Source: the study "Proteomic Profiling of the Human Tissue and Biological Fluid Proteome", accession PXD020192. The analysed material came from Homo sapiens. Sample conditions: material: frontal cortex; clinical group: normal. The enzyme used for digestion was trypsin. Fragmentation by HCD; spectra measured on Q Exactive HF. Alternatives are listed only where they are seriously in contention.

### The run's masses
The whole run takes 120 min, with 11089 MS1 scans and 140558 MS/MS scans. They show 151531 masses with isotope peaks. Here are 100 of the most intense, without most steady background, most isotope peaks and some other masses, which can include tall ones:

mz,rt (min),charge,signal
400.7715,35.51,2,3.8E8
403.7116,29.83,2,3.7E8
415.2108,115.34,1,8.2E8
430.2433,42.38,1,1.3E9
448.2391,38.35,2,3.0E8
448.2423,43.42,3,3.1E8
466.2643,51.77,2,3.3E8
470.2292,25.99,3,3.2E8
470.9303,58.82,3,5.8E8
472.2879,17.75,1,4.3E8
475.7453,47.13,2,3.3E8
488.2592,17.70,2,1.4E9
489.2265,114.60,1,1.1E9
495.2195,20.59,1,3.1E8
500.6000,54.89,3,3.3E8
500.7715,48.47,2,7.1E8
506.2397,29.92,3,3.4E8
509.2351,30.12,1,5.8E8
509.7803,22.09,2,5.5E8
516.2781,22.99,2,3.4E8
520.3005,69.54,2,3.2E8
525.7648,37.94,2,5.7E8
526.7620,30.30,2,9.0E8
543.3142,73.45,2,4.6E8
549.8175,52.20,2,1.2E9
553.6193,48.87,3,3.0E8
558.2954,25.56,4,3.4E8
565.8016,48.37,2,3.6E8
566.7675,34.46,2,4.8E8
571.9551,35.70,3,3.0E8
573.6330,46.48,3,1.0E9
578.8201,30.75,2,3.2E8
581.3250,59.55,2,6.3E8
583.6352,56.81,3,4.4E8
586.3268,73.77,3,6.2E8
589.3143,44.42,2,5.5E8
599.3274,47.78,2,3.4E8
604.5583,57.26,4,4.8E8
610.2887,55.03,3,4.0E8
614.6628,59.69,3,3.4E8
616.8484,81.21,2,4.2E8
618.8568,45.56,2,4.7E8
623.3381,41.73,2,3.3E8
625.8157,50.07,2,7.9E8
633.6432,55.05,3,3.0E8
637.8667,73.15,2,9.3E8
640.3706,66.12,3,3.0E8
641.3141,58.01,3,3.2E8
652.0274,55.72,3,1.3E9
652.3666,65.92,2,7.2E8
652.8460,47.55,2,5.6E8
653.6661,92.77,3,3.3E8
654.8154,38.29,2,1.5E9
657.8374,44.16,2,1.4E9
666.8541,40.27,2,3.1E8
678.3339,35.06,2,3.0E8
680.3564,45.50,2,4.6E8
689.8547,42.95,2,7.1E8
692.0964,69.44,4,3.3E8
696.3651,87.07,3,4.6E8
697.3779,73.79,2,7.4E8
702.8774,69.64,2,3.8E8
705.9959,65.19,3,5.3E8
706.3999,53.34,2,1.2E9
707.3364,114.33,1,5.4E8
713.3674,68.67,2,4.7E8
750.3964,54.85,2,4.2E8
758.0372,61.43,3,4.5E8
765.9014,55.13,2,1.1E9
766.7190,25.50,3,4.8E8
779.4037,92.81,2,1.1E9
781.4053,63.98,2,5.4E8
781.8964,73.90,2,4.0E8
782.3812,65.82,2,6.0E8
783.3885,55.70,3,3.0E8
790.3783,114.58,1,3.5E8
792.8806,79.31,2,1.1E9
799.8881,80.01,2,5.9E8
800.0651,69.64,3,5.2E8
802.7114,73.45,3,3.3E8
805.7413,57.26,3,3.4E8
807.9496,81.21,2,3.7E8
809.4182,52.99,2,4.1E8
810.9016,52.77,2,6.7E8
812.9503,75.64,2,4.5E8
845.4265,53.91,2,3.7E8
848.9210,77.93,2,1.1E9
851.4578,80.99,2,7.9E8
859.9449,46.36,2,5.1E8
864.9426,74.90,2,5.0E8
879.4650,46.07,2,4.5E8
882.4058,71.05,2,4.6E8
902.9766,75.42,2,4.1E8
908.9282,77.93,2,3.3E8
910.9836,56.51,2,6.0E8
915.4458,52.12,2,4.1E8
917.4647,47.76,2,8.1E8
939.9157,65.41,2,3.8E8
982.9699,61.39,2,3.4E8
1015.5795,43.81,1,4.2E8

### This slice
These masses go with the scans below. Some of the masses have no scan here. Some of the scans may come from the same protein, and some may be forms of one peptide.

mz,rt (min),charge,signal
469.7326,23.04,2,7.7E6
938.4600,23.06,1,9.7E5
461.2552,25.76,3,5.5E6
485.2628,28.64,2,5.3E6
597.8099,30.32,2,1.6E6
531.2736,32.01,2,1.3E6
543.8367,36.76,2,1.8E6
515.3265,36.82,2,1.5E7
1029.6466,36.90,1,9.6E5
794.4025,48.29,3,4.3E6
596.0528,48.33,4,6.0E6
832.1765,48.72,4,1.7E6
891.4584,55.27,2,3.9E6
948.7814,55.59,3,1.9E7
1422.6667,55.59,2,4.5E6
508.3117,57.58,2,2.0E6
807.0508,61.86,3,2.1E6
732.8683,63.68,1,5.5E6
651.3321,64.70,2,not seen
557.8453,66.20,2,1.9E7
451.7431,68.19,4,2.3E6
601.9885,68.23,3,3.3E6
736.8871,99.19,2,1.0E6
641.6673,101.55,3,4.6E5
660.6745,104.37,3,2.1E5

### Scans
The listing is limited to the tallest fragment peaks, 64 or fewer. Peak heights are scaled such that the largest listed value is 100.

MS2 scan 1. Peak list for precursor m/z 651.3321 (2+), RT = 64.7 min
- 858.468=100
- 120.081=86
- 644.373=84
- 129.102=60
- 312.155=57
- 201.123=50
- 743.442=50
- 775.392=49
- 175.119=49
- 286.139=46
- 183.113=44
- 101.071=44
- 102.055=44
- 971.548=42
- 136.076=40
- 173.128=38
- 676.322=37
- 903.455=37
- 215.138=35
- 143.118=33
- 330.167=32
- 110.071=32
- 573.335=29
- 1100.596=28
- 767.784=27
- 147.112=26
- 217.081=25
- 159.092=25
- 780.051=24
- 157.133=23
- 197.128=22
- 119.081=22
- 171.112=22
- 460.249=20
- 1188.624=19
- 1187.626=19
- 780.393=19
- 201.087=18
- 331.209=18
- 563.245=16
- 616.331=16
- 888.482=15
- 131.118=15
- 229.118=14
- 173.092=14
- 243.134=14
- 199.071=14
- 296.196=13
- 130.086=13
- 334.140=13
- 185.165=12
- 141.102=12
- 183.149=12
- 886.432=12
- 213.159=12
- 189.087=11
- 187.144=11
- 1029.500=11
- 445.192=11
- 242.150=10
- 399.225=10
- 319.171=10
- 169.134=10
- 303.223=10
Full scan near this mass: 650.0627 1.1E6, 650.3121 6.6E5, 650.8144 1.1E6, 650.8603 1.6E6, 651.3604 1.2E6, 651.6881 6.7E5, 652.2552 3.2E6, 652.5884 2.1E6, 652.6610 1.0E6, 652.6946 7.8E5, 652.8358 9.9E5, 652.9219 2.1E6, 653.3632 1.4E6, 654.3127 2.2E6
Best candidate: GLDLQVLEDSGR
Assignment confidence: 0.90
Other possibilities: none
Peak labels:
* 101.071 = Imm-Q
* 102.055 = Imm-E
* 143.118 = a2
* 171.112 = b2
* 175.119 = y1
* 286.139 = b3
* 319.171 = y3
* 399.225 = b4
* 563.245 = y5
* 676.322 = y6
* 775.392 = y7
* 886.432 = y8-NH3
* 903.455 = y8

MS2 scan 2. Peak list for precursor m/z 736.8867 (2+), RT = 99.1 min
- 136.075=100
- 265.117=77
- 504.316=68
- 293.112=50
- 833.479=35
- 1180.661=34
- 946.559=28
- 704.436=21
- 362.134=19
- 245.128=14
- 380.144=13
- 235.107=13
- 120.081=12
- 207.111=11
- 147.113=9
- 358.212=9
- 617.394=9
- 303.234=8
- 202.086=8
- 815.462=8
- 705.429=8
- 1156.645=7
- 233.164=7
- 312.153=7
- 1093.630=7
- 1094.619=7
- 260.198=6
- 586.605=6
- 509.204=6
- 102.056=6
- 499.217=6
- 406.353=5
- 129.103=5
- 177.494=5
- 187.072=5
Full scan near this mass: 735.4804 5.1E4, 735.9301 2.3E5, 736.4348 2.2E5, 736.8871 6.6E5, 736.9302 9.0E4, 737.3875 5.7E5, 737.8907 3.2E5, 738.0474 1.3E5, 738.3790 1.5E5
Best candidate: YESFIESLPFLK
Assignment confidence: 0.99
Other possibilities: none
Peak labels:
* 102.056 = Imm-E
* 120.081 = Imm-F
* 129.103 = y1-H2O
* 136.075 = Imm-Y
* 147.113 = y1
* 207.111 = internal SF-CO
* 235.107 = internal SF
* 245.128 = internal PF
* 260.198 = y2
* 265.117 = a2
* 293.112 = b2
* 358.212 = internal LPF
* 362.134 = b3-H2O
* 380.144 = b3
* 504.316 = y4
* 509.204 = b4-H2O
* 617.394 = y5
* 704.436 = y6
* 815.462 = y7-H2O
* 833.479 = y7
* 946.559 = y8
* 1093.630 = y9
* 1180.661 = y10

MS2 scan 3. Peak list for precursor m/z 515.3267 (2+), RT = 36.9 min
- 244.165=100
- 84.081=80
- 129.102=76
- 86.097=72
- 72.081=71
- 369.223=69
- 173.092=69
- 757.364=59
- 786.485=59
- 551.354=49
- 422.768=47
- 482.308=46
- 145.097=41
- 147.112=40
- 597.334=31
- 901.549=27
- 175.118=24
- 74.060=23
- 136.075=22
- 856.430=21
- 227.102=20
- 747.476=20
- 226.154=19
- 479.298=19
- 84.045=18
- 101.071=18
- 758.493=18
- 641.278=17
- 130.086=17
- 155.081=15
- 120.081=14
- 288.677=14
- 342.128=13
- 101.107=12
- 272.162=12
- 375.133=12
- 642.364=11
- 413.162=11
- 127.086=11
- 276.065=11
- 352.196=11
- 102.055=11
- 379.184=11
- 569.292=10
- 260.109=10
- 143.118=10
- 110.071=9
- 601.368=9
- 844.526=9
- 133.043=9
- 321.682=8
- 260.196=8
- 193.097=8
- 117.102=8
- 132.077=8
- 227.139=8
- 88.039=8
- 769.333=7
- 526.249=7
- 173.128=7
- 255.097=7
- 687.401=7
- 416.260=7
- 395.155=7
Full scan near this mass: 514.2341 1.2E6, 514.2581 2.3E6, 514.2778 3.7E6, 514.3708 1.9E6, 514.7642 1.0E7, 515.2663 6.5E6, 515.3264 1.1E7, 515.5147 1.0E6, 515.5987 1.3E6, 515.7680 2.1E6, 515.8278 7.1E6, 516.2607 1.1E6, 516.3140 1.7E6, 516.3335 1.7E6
Best candidate: KGPPVPPLPK
Assignment confidence: 0.99
Other possibilities: none
Peak labels:
* 72.081 = Imm-V
* 84.081 = Imm-K-NH3
* 86.097 = Imm-L/I
* 101.107 = a1
* 129.102 = y1-H2O
* 130.086 = y1-NH3
* 147.112 = y1
* 226.154 = y2-H2O
* 227.139 = y2-NH3
* 244.165 = y2
* 288.677 = b6²⁺
* 422.768 = y8²⁺
* 479.298 = b5
* 551.354 = y5
* 601.368 = internal PPVPPL
* 747.476 = y7
* 758.493 = a8
* 786.485 = b8
* 844.526 = y8
* 901.549 = y9
Apparently also in the isolation window: TAVC[+57.0215]DIPPR, 2+, precursor 514.76. Ions: b2 173.092, y1 175.118, b3 272.162, y3 369.223, y4 482.308, y5 597.334, y6 757.364, y7 856.430

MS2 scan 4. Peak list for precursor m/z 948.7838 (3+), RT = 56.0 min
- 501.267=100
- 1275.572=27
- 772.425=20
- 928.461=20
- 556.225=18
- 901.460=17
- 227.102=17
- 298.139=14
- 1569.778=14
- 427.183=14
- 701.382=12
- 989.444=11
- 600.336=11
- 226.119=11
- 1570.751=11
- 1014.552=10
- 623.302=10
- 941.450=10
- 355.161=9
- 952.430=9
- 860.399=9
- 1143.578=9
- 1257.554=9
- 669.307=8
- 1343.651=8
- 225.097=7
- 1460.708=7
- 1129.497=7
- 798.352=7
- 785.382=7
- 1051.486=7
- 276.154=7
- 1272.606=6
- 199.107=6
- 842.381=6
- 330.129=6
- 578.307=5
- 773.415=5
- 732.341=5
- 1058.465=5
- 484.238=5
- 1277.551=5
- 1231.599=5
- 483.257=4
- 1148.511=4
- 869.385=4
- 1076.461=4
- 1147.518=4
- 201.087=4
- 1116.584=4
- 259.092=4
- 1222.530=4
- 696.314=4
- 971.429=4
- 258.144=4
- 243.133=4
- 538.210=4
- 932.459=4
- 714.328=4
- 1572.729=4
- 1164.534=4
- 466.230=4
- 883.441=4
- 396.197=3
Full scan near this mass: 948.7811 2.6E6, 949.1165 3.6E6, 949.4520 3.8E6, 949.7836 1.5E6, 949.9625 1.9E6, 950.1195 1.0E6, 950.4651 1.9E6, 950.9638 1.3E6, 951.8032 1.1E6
Best candidate: IGTETTEGAESAQPEAEELEATVPQEK
Assignment confidence: 0.99
Other possibilities: none
Peak labels:
* 199.107 = internal PE-CO
* 201.087 = internal AE
* 226.119 = internal QP
* 227.102 = internal PE
* 243.133 = internal EL
* 258.144 = y2-H2O
* 259.092 = internal EE
* 276.154 = y2
* 298.139 = internal PEA
* 330.129 = internal EAE
* 355.161 = internal QPE
* 427.183 = internal PEAE
* 483.257 = y4-H2O
* 484.238 = b5-H2O
* 501.267 = y4
* 556.225 = internal PEAEE
* 600.336 = y5
* 669.307 = internal PEAEEL
* 701.382 = y6
* 714.328 = b7-H2O
* 732.341 = b7
* 772.425 = y7
* 785.382 = y14²⁺
* 842.381 = b9-H2O
* 860.399 = b9
* 883.441 = y8-H2O
* 901.460 = y8
* 928.461 = y17²⁺
* 971.429 = b10-H2O
* 989.444 = b10
* 1014.552 = y9
* 1058.465 = b11-H2O
* 1076.461 = b11
* 1129.497 = b12-H2O
* 1143.578 = y10
* 1147.518 = b12
* 1257.554 = b13-H2O
* 1275.572 = b13
* 1343.651 = y12
* 1569.778 = y14
* 1572.729 = b16

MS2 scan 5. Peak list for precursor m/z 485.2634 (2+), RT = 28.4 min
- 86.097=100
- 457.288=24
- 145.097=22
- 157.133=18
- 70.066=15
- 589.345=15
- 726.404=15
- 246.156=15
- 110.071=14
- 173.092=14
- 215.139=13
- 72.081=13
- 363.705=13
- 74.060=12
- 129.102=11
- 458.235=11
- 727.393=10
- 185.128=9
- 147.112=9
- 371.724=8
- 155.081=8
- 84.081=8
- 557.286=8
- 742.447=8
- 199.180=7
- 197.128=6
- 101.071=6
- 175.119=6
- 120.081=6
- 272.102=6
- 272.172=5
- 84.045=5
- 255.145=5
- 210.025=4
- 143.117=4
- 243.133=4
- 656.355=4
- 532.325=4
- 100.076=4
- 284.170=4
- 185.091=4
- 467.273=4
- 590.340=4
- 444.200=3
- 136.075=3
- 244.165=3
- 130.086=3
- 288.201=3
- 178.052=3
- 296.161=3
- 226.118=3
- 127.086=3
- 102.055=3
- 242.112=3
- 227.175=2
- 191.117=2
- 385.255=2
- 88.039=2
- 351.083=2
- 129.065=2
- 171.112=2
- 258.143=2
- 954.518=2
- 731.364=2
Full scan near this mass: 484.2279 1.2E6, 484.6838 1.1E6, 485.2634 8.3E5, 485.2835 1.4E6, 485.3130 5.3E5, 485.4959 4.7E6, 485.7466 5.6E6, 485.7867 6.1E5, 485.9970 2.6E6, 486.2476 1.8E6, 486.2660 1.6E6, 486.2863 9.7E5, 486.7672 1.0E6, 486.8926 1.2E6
Best candidate: EIAVLC[+57.0215]HK
Assignment confidence: 0.99
Other possibilities: none
Peak labels:
* 72.081 = Imm-V
* 84.045 = Imm-E-H2O
* 84.081 = Imm-K-NH3
* 86.097 = Imm-L/I
* 102.055 = a1
* 110.071 = Imm-H
* 129.102 = y1-H2O
* 130.086 = y1-NH3
* 147.112 = y1
* 215.139 = a2
* 243.133 = b2
* 284.170 = y2
* 296.161 = b3-H2O
* 444.200 = y3
* 557.286 = y4
* 656.355 = y5
* 727.393 = y6

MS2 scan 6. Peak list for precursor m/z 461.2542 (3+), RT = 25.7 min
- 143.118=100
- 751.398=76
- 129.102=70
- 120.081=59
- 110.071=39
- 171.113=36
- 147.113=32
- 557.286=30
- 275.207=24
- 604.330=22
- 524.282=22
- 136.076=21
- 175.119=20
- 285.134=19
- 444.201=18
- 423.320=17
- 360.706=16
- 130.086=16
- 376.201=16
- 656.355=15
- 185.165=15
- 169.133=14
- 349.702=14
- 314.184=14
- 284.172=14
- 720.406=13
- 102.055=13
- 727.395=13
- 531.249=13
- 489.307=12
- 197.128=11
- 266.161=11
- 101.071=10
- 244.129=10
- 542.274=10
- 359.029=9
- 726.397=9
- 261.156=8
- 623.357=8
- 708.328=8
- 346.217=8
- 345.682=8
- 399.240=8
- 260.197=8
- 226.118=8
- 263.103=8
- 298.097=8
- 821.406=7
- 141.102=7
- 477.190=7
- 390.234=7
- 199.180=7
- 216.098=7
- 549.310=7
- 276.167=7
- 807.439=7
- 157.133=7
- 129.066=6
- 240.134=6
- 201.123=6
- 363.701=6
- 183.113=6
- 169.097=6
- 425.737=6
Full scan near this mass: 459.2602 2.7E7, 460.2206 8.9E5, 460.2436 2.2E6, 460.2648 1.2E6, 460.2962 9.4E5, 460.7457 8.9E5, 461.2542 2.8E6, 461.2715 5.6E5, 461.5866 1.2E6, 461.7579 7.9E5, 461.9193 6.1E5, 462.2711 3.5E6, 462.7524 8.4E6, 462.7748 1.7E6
Compared with scan 5, the neutral mass is about 412.23 Da heavier. Recurring here: that scan's y1, y2, y3, y4, y5 and y6.
Best candidate: FHKEIAVLC[+57.0215]HK
Assignment confidence: 0.99
Other possibilities: none
Peak labels:
* 102.055 = Imm-E
* 110.071 = Imm-H
* 120.081 = Imm-F
* 129.102 = y1-H2O
* 130.086 = y1-NH3
* 147.113 = y1
* 266.161 = y2-H2O
* 284.172 = y2
* 285.134 = b2
* 363.701 = b6²⁺
* 444.201 = y3
* 542.274 = b4
* 549.310 = y9²⁺
* 557.286 = y4
* 656.355 = y5
* 726.397 = b6
* 727.395 = y6
* 807.439 = b7-H2O

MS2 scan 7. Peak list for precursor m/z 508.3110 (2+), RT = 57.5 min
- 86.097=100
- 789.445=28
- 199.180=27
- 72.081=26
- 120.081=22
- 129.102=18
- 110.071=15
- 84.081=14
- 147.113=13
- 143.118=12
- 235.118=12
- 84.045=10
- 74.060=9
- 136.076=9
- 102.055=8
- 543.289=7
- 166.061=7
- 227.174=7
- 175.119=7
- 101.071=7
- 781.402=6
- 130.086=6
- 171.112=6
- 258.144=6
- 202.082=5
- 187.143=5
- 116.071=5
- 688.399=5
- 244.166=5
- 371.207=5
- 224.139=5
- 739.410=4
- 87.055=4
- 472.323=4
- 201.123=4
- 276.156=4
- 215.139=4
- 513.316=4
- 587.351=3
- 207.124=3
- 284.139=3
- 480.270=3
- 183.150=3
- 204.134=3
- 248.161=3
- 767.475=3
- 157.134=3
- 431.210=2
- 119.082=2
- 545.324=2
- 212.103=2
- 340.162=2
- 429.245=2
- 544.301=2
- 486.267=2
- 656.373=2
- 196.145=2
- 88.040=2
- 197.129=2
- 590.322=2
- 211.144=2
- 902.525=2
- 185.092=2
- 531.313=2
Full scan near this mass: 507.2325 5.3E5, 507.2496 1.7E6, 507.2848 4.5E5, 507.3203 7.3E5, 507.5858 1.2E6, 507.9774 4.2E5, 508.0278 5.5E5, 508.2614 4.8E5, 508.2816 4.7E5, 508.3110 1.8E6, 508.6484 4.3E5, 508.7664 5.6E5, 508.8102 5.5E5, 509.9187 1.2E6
Best candidate: LITTDLLAR
Assignment confidence: 0.90
Other possibilities: none
Peak labels:
* 74.060 = Imm-T
* 86.097 = Imm-L/I
* 88.040 = Imm-D
* 175.119 = y1
* 199.180 = a2
* 227.174 = b2
* 431.210 = internal ITTD
* 472.323 = y4
* 544.301 = b5
* 587.351 = y5
* 688.399 = y6
* 789.445 = y7
* 902.525 = y8

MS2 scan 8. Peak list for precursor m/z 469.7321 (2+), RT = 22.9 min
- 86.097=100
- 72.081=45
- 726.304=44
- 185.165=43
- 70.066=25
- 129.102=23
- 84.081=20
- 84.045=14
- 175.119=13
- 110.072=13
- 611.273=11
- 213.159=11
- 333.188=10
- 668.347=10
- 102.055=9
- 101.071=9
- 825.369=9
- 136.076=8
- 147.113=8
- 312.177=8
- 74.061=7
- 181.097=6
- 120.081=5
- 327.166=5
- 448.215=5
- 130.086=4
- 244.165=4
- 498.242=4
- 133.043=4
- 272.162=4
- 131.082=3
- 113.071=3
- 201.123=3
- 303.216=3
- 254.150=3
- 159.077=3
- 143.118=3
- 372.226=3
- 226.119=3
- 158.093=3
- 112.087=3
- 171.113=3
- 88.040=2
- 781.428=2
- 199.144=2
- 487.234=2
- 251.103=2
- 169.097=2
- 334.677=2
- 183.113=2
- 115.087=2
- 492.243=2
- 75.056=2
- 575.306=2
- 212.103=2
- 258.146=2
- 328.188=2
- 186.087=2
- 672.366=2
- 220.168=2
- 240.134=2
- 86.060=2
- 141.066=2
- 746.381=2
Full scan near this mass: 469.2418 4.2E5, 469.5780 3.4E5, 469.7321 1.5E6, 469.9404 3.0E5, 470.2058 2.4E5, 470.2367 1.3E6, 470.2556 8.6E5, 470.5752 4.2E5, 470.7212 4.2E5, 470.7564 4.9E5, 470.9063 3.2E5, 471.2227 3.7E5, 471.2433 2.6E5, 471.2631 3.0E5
Best candidate: LVDYDSAR
Assignment confidence: 0.99
Other possibilities: none
Peak labels:
* 72.081 = Imm-V
* 86.097 = Imm-L/I
* 88.040 = Imm-D
* 112.087 = Imm-R-NH3
* 131.082 = internal SA-CO
* 136.076 = Imm-Y
* 141.066 = internal SA-H2O
* 158.093 = y1-NH3
* 159.077 = internal SA
* 175.119 = y1
* 185.165 = a2
* 213.159 = b2
* 328.188 = b3
* 333.188 = y3
* 448.215 = y4
* 611.273 = y5
* 726.304 = y6
* 825.369 = y7

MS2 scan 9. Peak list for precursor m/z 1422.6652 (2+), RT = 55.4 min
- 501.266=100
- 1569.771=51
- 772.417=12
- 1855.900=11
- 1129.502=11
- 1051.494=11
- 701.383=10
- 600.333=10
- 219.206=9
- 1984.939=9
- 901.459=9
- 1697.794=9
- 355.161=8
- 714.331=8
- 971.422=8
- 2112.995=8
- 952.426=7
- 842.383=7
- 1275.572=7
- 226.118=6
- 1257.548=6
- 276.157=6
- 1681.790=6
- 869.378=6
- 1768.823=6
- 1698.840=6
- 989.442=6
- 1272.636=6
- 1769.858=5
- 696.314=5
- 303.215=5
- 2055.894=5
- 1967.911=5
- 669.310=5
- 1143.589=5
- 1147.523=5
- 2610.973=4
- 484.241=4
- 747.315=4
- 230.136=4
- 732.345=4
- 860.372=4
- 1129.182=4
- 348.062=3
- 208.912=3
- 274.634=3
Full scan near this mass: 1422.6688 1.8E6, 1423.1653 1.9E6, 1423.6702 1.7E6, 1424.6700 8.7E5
Same neutral mass as scan 4, at another charge. The peaks in common include scan 4's y2, y4, y5, y6, y7, y8, y10 and y14.
Best candidate: IGTETTEGAESAQPEAEELEATVPQEK
Assignment confidence: 0.99
Other possibilities: none
Peak labels:
* 226.118 = internal QP
* 276.157 = y2
* 355.161 = internal QPE
* 484.241 = b5-H2O
* 501.266 = y4
* 600.333 = y5
* 669.310 = internal PEAEEL
* 701.383 = y6
* 714.331 = b7-H2O
* 732.345 = b7
* 772.417 = y7
* 842.383 = b9-H2O
* 901.459 = y8
* 971.422 = b10-H2O
* 989.442 = b10
* 1129.502 = b12-H2O
* 1143.589 = y10
* 1147.523 = b12
* 1257.548 = b13-H2O
* 1272.636 = y11
* 1275.572 = b13
* 1569.771 = y14
* 1697.794 = y15
* 1855.900 = y17
* 1967.911 = y18-NH3
* 1984.939 = y18
* 2055.894 = b20-NH3
* 2112.995 = y20

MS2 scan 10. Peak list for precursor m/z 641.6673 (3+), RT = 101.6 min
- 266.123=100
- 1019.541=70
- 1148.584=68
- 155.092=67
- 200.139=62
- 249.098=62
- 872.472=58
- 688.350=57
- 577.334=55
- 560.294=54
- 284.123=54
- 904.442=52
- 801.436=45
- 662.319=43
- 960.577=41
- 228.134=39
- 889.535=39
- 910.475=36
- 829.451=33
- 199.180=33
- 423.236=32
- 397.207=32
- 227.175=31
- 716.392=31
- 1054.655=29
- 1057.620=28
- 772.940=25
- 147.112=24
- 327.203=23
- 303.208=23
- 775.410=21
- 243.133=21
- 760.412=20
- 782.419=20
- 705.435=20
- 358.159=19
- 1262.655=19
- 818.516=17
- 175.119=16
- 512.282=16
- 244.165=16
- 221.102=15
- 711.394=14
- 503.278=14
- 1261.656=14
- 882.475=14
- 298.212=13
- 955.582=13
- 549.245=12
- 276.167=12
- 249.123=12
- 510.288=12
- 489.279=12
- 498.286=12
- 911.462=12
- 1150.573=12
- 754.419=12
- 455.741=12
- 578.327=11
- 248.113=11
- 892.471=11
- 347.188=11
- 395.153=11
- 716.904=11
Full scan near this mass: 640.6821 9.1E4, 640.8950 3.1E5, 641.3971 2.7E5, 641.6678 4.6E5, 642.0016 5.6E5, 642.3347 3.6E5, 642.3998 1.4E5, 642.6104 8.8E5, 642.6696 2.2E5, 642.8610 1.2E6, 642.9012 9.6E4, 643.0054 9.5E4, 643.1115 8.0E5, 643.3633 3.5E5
Best candidate: HQPADLLEFALQHFTR
Assignment confidence: 0.99
Other possibilities: none
Peak labels:
* 175.119 = y1
* 199.180 = internal LL-CO
* 227.175 = internal LL
* 243.133 = internal LE
* 248.113 = b2-H2O
* 249.098 = b2-NH3
* 249.123 = internal FT
* 266.123 = b2
* 276.167 = y2
* 284.123 = internal PAD
* 397.207 = internal PADL
* 423.236 = y3
* 510.288 = internal PADLL
* 549.245 = b5
* 560.294 = y4
* 662.319 = b6
* 688.350 = y5
* 775.410 = b7
* 801.436 = y6
* 872.472 = y7
* 904.442 = b8
* 1019.541 = y8
* 1148.584 = y9
* 1261.656 = y10
* 1262.655 = y10 13C

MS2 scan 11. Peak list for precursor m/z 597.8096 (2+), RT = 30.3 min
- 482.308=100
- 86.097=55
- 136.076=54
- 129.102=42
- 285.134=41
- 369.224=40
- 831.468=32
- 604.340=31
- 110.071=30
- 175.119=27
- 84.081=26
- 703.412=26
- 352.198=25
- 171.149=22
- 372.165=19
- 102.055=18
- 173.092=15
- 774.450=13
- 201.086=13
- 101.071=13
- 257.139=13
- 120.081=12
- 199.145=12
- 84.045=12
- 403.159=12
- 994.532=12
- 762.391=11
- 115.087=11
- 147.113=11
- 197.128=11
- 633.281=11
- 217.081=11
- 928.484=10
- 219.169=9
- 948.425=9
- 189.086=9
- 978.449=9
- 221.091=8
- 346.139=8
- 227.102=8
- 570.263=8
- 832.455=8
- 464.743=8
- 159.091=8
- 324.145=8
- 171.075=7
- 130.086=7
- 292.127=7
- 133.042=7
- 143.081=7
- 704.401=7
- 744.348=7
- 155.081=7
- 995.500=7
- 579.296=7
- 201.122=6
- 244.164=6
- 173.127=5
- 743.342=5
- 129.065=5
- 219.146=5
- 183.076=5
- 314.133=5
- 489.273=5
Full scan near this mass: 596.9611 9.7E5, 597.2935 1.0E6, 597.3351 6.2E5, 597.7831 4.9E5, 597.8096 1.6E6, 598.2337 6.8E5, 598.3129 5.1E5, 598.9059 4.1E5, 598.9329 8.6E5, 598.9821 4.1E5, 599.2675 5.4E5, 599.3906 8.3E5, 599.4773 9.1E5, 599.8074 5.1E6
Best candidate: EAYGAVTQTVR
Assignment confidence: 0.99
Other possibilities: none
Peak labels:
* 84.045 = Imm-E-H2O
* 101.071 = Imm-Q
* 102.055 = a1
* 136.076 = Imm-Y
* 173.092 = a2
* 175.119 = y1
* 183.076 = b2-H2O
* 201.086 = b2
* 292.127 = internal AYG
* 346.139 = b3-H2O
* 403.159 = b4-H2O
* 604.340 = y5
* 703.412 = y6
* 774.450 = y7
* 831.468 = y8
* 994.532 = y9

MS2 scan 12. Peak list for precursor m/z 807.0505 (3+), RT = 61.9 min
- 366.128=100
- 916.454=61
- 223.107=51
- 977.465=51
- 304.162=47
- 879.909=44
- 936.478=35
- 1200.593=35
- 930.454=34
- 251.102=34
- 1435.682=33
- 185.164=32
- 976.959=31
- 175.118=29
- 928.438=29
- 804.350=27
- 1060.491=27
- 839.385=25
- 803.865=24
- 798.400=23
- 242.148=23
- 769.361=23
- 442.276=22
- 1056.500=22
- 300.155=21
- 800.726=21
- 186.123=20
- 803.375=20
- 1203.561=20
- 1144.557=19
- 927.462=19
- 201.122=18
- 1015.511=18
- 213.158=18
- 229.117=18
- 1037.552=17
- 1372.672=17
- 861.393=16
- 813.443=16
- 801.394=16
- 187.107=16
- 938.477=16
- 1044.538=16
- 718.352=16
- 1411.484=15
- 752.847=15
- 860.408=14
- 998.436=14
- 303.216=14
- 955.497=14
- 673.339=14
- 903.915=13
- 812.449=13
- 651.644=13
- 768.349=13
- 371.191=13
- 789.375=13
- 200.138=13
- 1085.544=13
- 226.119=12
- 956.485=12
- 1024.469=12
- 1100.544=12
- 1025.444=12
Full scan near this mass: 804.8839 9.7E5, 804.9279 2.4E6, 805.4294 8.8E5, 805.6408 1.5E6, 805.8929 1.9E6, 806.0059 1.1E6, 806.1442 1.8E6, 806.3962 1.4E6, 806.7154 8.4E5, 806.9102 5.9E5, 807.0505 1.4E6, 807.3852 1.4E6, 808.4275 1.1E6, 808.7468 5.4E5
Best candidate: LGKADETKDEQ[+0.9840]FEEYVQNFK
Assignment confidence: 0.50
Other possibilities: LGKADETKDEQFEEYVQNFK via the M+1 peak - 0.10
Peak labels under the best match:
* 798.400 = y6
* 927.462 = y7
* 1025.444 = y16²⁺
* 1056.500 = y8
* 1203.561 = y9

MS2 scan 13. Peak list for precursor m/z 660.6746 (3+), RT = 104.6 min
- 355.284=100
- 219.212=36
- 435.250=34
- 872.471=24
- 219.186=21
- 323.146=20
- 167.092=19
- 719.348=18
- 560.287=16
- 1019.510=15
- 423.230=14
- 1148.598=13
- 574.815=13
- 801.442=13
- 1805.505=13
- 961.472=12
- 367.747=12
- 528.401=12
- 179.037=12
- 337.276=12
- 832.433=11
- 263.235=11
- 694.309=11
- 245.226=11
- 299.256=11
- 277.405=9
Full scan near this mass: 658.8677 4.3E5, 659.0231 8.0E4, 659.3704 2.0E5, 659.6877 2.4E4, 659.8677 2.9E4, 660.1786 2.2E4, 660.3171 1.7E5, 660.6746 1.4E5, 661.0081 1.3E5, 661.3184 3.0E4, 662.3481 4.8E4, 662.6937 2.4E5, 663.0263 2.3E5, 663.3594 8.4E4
Best candidate: [+57.0215]-HQPADLLEFALQHFTR
Assignment confidence: 0.45
Other possibilities: H[+57.0215]QPADLLEFALQHFTR - 0.25
Peak labels under the best match:
* 167.092 = a1
* 323.146 = b2
* 423.230 = y3
* 560.287 = y4
* 719.348 = b6
* 801.442 = y6
* 832.433 = b7
* 872.471 = y7
* 961.472 = b8
* 1148.598 = y9

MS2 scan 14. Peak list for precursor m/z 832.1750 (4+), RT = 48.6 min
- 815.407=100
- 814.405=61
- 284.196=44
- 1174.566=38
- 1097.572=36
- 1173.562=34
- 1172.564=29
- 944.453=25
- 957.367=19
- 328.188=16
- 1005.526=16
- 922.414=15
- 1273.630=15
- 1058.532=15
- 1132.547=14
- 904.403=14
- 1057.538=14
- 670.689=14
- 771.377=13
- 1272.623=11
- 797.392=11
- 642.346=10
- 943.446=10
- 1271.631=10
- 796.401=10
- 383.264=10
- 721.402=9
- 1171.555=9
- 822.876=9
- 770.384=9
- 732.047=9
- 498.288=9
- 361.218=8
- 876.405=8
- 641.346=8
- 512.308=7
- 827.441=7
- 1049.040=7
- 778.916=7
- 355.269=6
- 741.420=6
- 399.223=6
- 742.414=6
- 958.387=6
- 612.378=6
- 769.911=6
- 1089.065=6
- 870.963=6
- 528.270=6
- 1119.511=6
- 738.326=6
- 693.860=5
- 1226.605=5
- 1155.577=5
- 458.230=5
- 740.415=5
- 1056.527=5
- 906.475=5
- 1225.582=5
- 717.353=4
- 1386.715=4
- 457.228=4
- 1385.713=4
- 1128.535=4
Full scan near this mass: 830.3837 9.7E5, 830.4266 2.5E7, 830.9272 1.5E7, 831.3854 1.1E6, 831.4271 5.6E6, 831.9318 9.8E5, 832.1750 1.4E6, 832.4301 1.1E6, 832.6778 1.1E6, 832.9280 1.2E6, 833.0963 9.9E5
Best candidate: TPSPPEEPSPLPSPTASPN[+0.9840]HTLAPASPAPARPR
Assignment confidence: 0.85
Other possibilities: none
Peak labels:
* 670.689 = y20³⁺
* 721.402 = y14²⁺
* 732.047 = y22³⁺
* 738.326 = b7
* 769.911 = y15-H2O²⁺
* 778.916 = y15²⁺
* 827.441 = y16²⁺
* 870.963 = y17²⁺
* 904.403 = b9-H2O
* 906.475 = y18²⁺
* 922.414 = b9
* 1005.526 = y20²⁺
* 1049.040 = y21²⁺
* 1097.572 = y22²⁺
* 1132.547 = b11

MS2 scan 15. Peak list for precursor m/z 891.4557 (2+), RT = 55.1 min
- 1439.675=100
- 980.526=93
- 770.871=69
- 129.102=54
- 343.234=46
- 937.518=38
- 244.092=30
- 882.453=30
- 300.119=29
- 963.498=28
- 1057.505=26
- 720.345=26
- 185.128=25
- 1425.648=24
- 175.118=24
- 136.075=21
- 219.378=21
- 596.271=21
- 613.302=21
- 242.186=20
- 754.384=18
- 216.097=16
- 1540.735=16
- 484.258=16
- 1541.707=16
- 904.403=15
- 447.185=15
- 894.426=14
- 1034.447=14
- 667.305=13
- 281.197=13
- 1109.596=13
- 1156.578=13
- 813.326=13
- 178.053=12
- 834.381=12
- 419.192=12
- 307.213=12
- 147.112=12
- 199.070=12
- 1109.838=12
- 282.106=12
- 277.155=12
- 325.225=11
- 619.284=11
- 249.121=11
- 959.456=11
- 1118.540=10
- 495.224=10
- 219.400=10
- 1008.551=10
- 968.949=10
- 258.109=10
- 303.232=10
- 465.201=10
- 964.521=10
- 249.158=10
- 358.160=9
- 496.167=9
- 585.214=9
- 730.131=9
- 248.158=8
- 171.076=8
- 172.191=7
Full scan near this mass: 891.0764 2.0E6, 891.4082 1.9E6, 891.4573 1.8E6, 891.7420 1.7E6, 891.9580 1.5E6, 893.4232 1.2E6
Best candidate: KLTPGEVYNLATC[+57.0215]STK
Assignment confidence: 0.99
Other possibilities: none
Peak labels:
* 129.102 = y1-H2O
* 136.075 = Imm-Y
* 147.112 = y1
* 242.186 = b2
* 248.158 = y2
* 325.225 = b3-H2O
* 343.234 = b3
* 495.224 = y4
* 596.271 = y5
* 667.305 = y6
* 720.345 = y13²⁺
* 770.871 = y14²⁺
* 882.453 = prec-H2O²⁺
* 894.426 = y8
* 1057.505 = y9
* 1156.578 = y10
* 1439.675 = y13
* 1540.735 = y14

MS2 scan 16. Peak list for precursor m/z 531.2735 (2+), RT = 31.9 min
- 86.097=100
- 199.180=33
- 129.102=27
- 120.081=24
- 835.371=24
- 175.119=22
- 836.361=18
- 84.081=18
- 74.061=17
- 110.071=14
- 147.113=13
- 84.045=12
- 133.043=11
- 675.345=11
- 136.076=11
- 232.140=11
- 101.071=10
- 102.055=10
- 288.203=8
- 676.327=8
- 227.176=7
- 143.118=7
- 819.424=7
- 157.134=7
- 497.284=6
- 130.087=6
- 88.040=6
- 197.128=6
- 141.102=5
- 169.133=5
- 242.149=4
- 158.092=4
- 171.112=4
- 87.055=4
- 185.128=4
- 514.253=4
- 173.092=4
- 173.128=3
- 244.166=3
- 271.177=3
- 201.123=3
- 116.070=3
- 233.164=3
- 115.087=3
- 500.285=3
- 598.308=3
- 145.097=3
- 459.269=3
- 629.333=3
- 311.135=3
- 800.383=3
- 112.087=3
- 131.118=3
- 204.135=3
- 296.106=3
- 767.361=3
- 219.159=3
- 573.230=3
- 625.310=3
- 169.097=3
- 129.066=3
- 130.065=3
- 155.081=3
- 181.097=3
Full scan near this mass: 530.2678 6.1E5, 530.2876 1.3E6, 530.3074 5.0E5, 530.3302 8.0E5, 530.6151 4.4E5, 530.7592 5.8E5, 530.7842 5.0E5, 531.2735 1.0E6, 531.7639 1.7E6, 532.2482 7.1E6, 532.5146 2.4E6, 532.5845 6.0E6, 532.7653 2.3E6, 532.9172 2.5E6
Best candidate: LIC[+57.0215]SELNGR
Assignment confidence: 0.99
Other possibilities: none
Peak labels:
* 84.045 = Imm-E-H2O
* 86.097 = Imm-L/I
* 87.055 = Imm-N
* 102.055 = Imm-E
* 112.087 = Imm-R-NH3
* 133.043 = Imm-C(cam)
* 158.092 = y1-NH3
* 175.119 = y1
* 199.180 = a2
* 227.176 = b2
* 232.140 = y2
* 459.269 = y4
* 675.345 = y6
* 835.371 = y7

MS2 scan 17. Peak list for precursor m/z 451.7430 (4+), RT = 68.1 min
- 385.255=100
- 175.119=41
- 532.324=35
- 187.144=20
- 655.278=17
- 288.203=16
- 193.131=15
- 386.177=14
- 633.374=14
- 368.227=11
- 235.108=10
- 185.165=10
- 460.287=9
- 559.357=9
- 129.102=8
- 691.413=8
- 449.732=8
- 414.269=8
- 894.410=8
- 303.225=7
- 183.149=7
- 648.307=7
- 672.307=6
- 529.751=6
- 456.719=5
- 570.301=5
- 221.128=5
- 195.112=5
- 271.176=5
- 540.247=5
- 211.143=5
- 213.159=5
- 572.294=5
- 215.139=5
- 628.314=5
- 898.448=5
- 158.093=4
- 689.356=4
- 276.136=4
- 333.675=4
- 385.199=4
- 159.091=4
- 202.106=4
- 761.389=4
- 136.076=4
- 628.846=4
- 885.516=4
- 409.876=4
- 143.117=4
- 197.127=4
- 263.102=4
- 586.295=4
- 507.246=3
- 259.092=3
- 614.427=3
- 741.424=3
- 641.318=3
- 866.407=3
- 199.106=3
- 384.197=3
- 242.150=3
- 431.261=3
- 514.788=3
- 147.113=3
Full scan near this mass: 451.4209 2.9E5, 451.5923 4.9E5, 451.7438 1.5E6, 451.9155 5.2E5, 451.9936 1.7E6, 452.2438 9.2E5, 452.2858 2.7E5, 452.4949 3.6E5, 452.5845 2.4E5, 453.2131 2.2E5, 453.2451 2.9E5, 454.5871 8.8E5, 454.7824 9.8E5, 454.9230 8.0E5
Best candidate: DNRPGDKFQLTFPLR
Assignment confidence: 0.99
Other possibilities: none
Peak labels:
* 158.093 = y1-NH3
* 175.119 = y1
* 183.149 = internal PL-CO
* 187.144 = internal LT-CO
* 193.131 = y3²⁺
* 197.127 = internal LT-H2O
* 211.143 = internal PL
* 215.139 = internal LT
* 242.150 = internal QL
* 271.176 = y2-NH3
* 276.136 = internal FQ
* 288.203 = y2
* 368.227 = y3-NH3
* 385.255 = y3
* 386.177 = b3
* 456.719 = b8-H2O²⁺
* 529.751 = b9²⁺
* 532.324 = y4
* 540.247 = b5
* 586.295 = b10²⁺
* 633.374 = y5
* 655.278 = b6

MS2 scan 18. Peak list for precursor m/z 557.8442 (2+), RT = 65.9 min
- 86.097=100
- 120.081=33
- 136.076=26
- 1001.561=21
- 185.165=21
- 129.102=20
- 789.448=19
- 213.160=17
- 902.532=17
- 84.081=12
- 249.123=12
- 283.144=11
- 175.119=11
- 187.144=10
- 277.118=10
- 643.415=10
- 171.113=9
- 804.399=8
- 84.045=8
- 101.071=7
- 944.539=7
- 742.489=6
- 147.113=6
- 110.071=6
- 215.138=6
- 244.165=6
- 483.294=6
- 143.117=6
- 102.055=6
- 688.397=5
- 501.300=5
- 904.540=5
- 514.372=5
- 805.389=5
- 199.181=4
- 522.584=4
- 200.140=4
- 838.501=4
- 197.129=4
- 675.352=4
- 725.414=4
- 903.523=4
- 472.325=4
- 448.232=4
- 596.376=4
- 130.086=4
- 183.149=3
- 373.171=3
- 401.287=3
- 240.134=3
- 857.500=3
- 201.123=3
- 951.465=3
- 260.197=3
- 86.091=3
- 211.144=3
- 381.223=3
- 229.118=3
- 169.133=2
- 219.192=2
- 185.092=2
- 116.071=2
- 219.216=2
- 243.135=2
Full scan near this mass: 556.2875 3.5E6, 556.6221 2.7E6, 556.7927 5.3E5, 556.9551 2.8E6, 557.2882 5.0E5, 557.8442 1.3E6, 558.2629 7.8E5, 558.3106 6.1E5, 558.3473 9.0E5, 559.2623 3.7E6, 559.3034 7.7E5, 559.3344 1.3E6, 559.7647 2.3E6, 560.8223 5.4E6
Against scan 7, this peptide measures about 99.07 Da heavier. Shared peaks include scan 7's y1, y4, y6, y7 and y8.
Best candidate: VLITTDLLAR
Assignment confidence: 0.99
Other possibilities: none
Peak labels:
* 86.097 = Imm-L/I
* 175.119 = y1
* 185.165 = a2
* 213.160 = b2
* 472.325 = y4
* 688.397 = y6
* 789.448 = y7
* 902.532 = y8

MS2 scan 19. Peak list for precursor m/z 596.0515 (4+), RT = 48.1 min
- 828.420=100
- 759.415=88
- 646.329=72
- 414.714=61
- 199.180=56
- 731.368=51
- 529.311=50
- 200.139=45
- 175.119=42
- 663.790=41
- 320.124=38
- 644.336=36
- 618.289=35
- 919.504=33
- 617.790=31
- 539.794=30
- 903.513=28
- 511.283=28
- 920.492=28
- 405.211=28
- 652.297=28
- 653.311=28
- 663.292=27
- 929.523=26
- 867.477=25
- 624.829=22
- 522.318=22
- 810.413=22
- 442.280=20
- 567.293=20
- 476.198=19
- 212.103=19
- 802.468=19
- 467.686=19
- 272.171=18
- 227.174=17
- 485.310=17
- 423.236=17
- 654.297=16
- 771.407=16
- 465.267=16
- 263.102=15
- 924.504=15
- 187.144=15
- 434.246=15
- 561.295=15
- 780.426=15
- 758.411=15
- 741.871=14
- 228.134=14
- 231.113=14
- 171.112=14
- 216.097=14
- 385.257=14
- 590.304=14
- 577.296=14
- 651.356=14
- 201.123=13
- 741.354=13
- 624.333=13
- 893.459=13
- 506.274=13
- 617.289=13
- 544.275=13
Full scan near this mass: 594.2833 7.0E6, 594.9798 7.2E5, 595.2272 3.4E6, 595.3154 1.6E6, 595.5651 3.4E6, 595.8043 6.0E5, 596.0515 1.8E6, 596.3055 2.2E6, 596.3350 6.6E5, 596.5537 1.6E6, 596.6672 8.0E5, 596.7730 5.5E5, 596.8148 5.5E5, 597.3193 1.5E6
Best candidate: LGDQHADKAFTIQGAPSDSGPLR
Assignment confidence: 0.90
Other possibilities: none
Peak labels:
* 171.112 = b2
* 175.119 = y1
* 385.257 = y3
* 414.714 = y8²⁺
* 442.280 = y4
* 529.311 = y5
* 590.304 = y12-H2O²⁺
* 644.336 = y6
* 731.368 = y7
* 741.871 = b14²⁺
* 810.413 = y8-H2O
* 828.420 = y8

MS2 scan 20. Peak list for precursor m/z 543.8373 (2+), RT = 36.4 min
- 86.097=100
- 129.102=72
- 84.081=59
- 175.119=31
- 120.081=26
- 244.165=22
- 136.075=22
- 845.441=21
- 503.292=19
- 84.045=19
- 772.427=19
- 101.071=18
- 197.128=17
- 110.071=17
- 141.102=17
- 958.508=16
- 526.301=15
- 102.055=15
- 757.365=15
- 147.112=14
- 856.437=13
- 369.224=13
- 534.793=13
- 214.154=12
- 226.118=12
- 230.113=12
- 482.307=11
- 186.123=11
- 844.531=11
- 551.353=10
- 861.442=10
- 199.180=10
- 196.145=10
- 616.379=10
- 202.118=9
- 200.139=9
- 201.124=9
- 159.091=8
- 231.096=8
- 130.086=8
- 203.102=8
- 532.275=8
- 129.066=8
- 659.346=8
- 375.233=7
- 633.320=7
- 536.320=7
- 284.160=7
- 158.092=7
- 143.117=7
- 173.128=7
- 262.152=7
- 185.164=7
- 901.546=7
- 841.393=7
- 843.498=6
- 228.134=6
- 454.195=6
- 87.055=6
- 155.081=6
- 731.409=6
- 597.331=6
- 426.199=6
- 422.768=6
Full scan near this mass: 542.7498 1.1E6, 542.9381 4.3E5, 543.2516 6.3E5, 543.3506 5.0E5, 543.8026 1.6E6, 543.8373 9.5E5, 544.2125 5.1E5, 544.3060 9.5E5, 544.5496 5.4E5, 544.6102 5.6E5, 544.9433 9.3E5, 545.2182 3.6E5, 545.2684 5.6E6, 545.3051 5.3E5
Relative to scan 3, this peptide measures about 57.02 Da heavier. The peaks in common include that scan's y1, y2, y5, y8, y8²⁺ and y9. Moved by the same mass: scan 3's b5 to 536.320, b8 to 843.498.
Best candidate: K[+57.0215]GPPVPPLPK
Assignment confidence: 0.65
Other possibilities: [+57.0215]-KGPPVPPLPK - 0.25
Peak labels under the best match:
* 84.081 = Imm-K-NH3
* 86.097 = Imm-L/I
* 129.102 = y1-H2O
* 130.086 = y1-NH3
* 147.112 = y1
* 226.118 = b2-NH3
* 244.165 = y2
* 422.768 = y8²⁺
* 536.320 = b5
* 551.353 = y5
* 843.498 = b8
* 844.531 = y8
* 901.546 = y9

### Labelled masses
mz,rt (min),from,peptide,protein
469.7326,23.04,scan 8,LVDYDSAR,AMPH (or a close relative)
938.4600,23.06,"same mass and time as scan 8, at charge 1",LVDYDSAR,AMPH (or a close relative)
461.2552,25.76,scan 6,FHKEIAVLC[+57.0215]HK,AMPH
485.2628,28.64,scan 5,EIAVLC[+57.0215]HK,AMPH
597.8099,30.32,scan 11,EAYGAVTQTVR,PMVK
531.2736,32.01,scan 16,LIC[+57.0215]SELNGR,CLSTN1
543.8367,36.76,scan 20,K[+57.0215]GPPVPPLPK (site uncertain),AMPH
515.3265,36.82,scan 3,KGPPVPPLPK,AMPH
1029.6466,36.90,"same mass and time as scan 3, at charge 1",KGPPVPPLPK,AMPH
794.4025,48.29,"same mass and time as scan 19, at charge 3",LGDQHADKAFTIQGAPSDSGPLR,AMPH
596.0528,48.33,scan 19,LGDQHADKAFTIQGAPSDSGPLR,AMPH
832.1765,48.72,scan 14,TPSPPEEPSPLPSPTASPN[+0.9840]HTLAPASPAPARPR,AMPH
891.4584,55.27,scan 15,KLTPGEVYNLATC[+57.0215]STK,NPTX1
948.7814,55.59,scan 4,IGTETTEGAESAQPEAEELEATVPQEK,AMPH
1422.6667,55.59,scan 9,IGTETTEGAESAQPEAEELEATVPQEK,AMPH
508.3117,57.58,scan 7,LITTDLLAR,EIF4A2 (or a close relative)
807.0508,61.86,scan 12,LGKADETKDEQ[+0.9840]FEEYVQNFK (uncertain),"AMPH, if the peptide is right"
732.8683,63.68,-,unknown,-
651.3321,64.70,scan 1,GLDLQVLEDSGR,CLSTN1
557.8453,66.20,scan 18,VLITTDLLAR,EIF4A2 (or a close relative)
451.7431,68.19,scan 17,DNRPGDKFQLTFPLR,NPTX1
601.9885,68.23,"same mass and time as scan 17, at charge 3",DNRPGDKFQLTFPLR,NPTX1
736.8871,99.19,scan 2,YESFIESLPFLK,PRKAR2B
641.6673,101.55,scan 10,HQPADLLEFALQHFTR,PRKAR2B
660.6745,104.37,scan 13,[+57.0215]-HQPADLLEFALQHFTR (only a guess),"PRKAR2B, if the peptide is right"

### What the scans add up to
- Scans 1 and 16: 2 peptides of Calsyntenin-1 (CLSTN1, O94985). These scans cover residues 564-575 and 792-800 of its 981 residues.
- Scans 2 and 10: 2 peptides of cAMP-dependent protein kinase type II-beta regulatory subunit (PRKAR2B, P31323). These scans cover residues 23-38 and 267-278 of its 418 residues. Scan 13 may belong here too.
- Scans 3, 4, 5, 6, 8, 9, 14, 19 and 20: 7 peptides of Amphiphysin (AMPH, P49418). These scans cover residues 142-149, 216-226, 234-256, 260-292, 299-308 and 512-538 of its 695 residues. 1 of the peptides could also come from a close relative. Scan 12 may belong here too.
- Scans 7 and 18: 2 peptides of Eukaryotic initiation factor 4A-II (EIF4A2, Q14240). These scans cover residues 326-335 of its 407 residues. Each could also come from a close relative.
- Scans 15 and 17: 2 peptides of Neuronal pentraxin-1 (NPTX1, Q15818). These scans cover residues 221-235 and 385-400 of its 432 residues.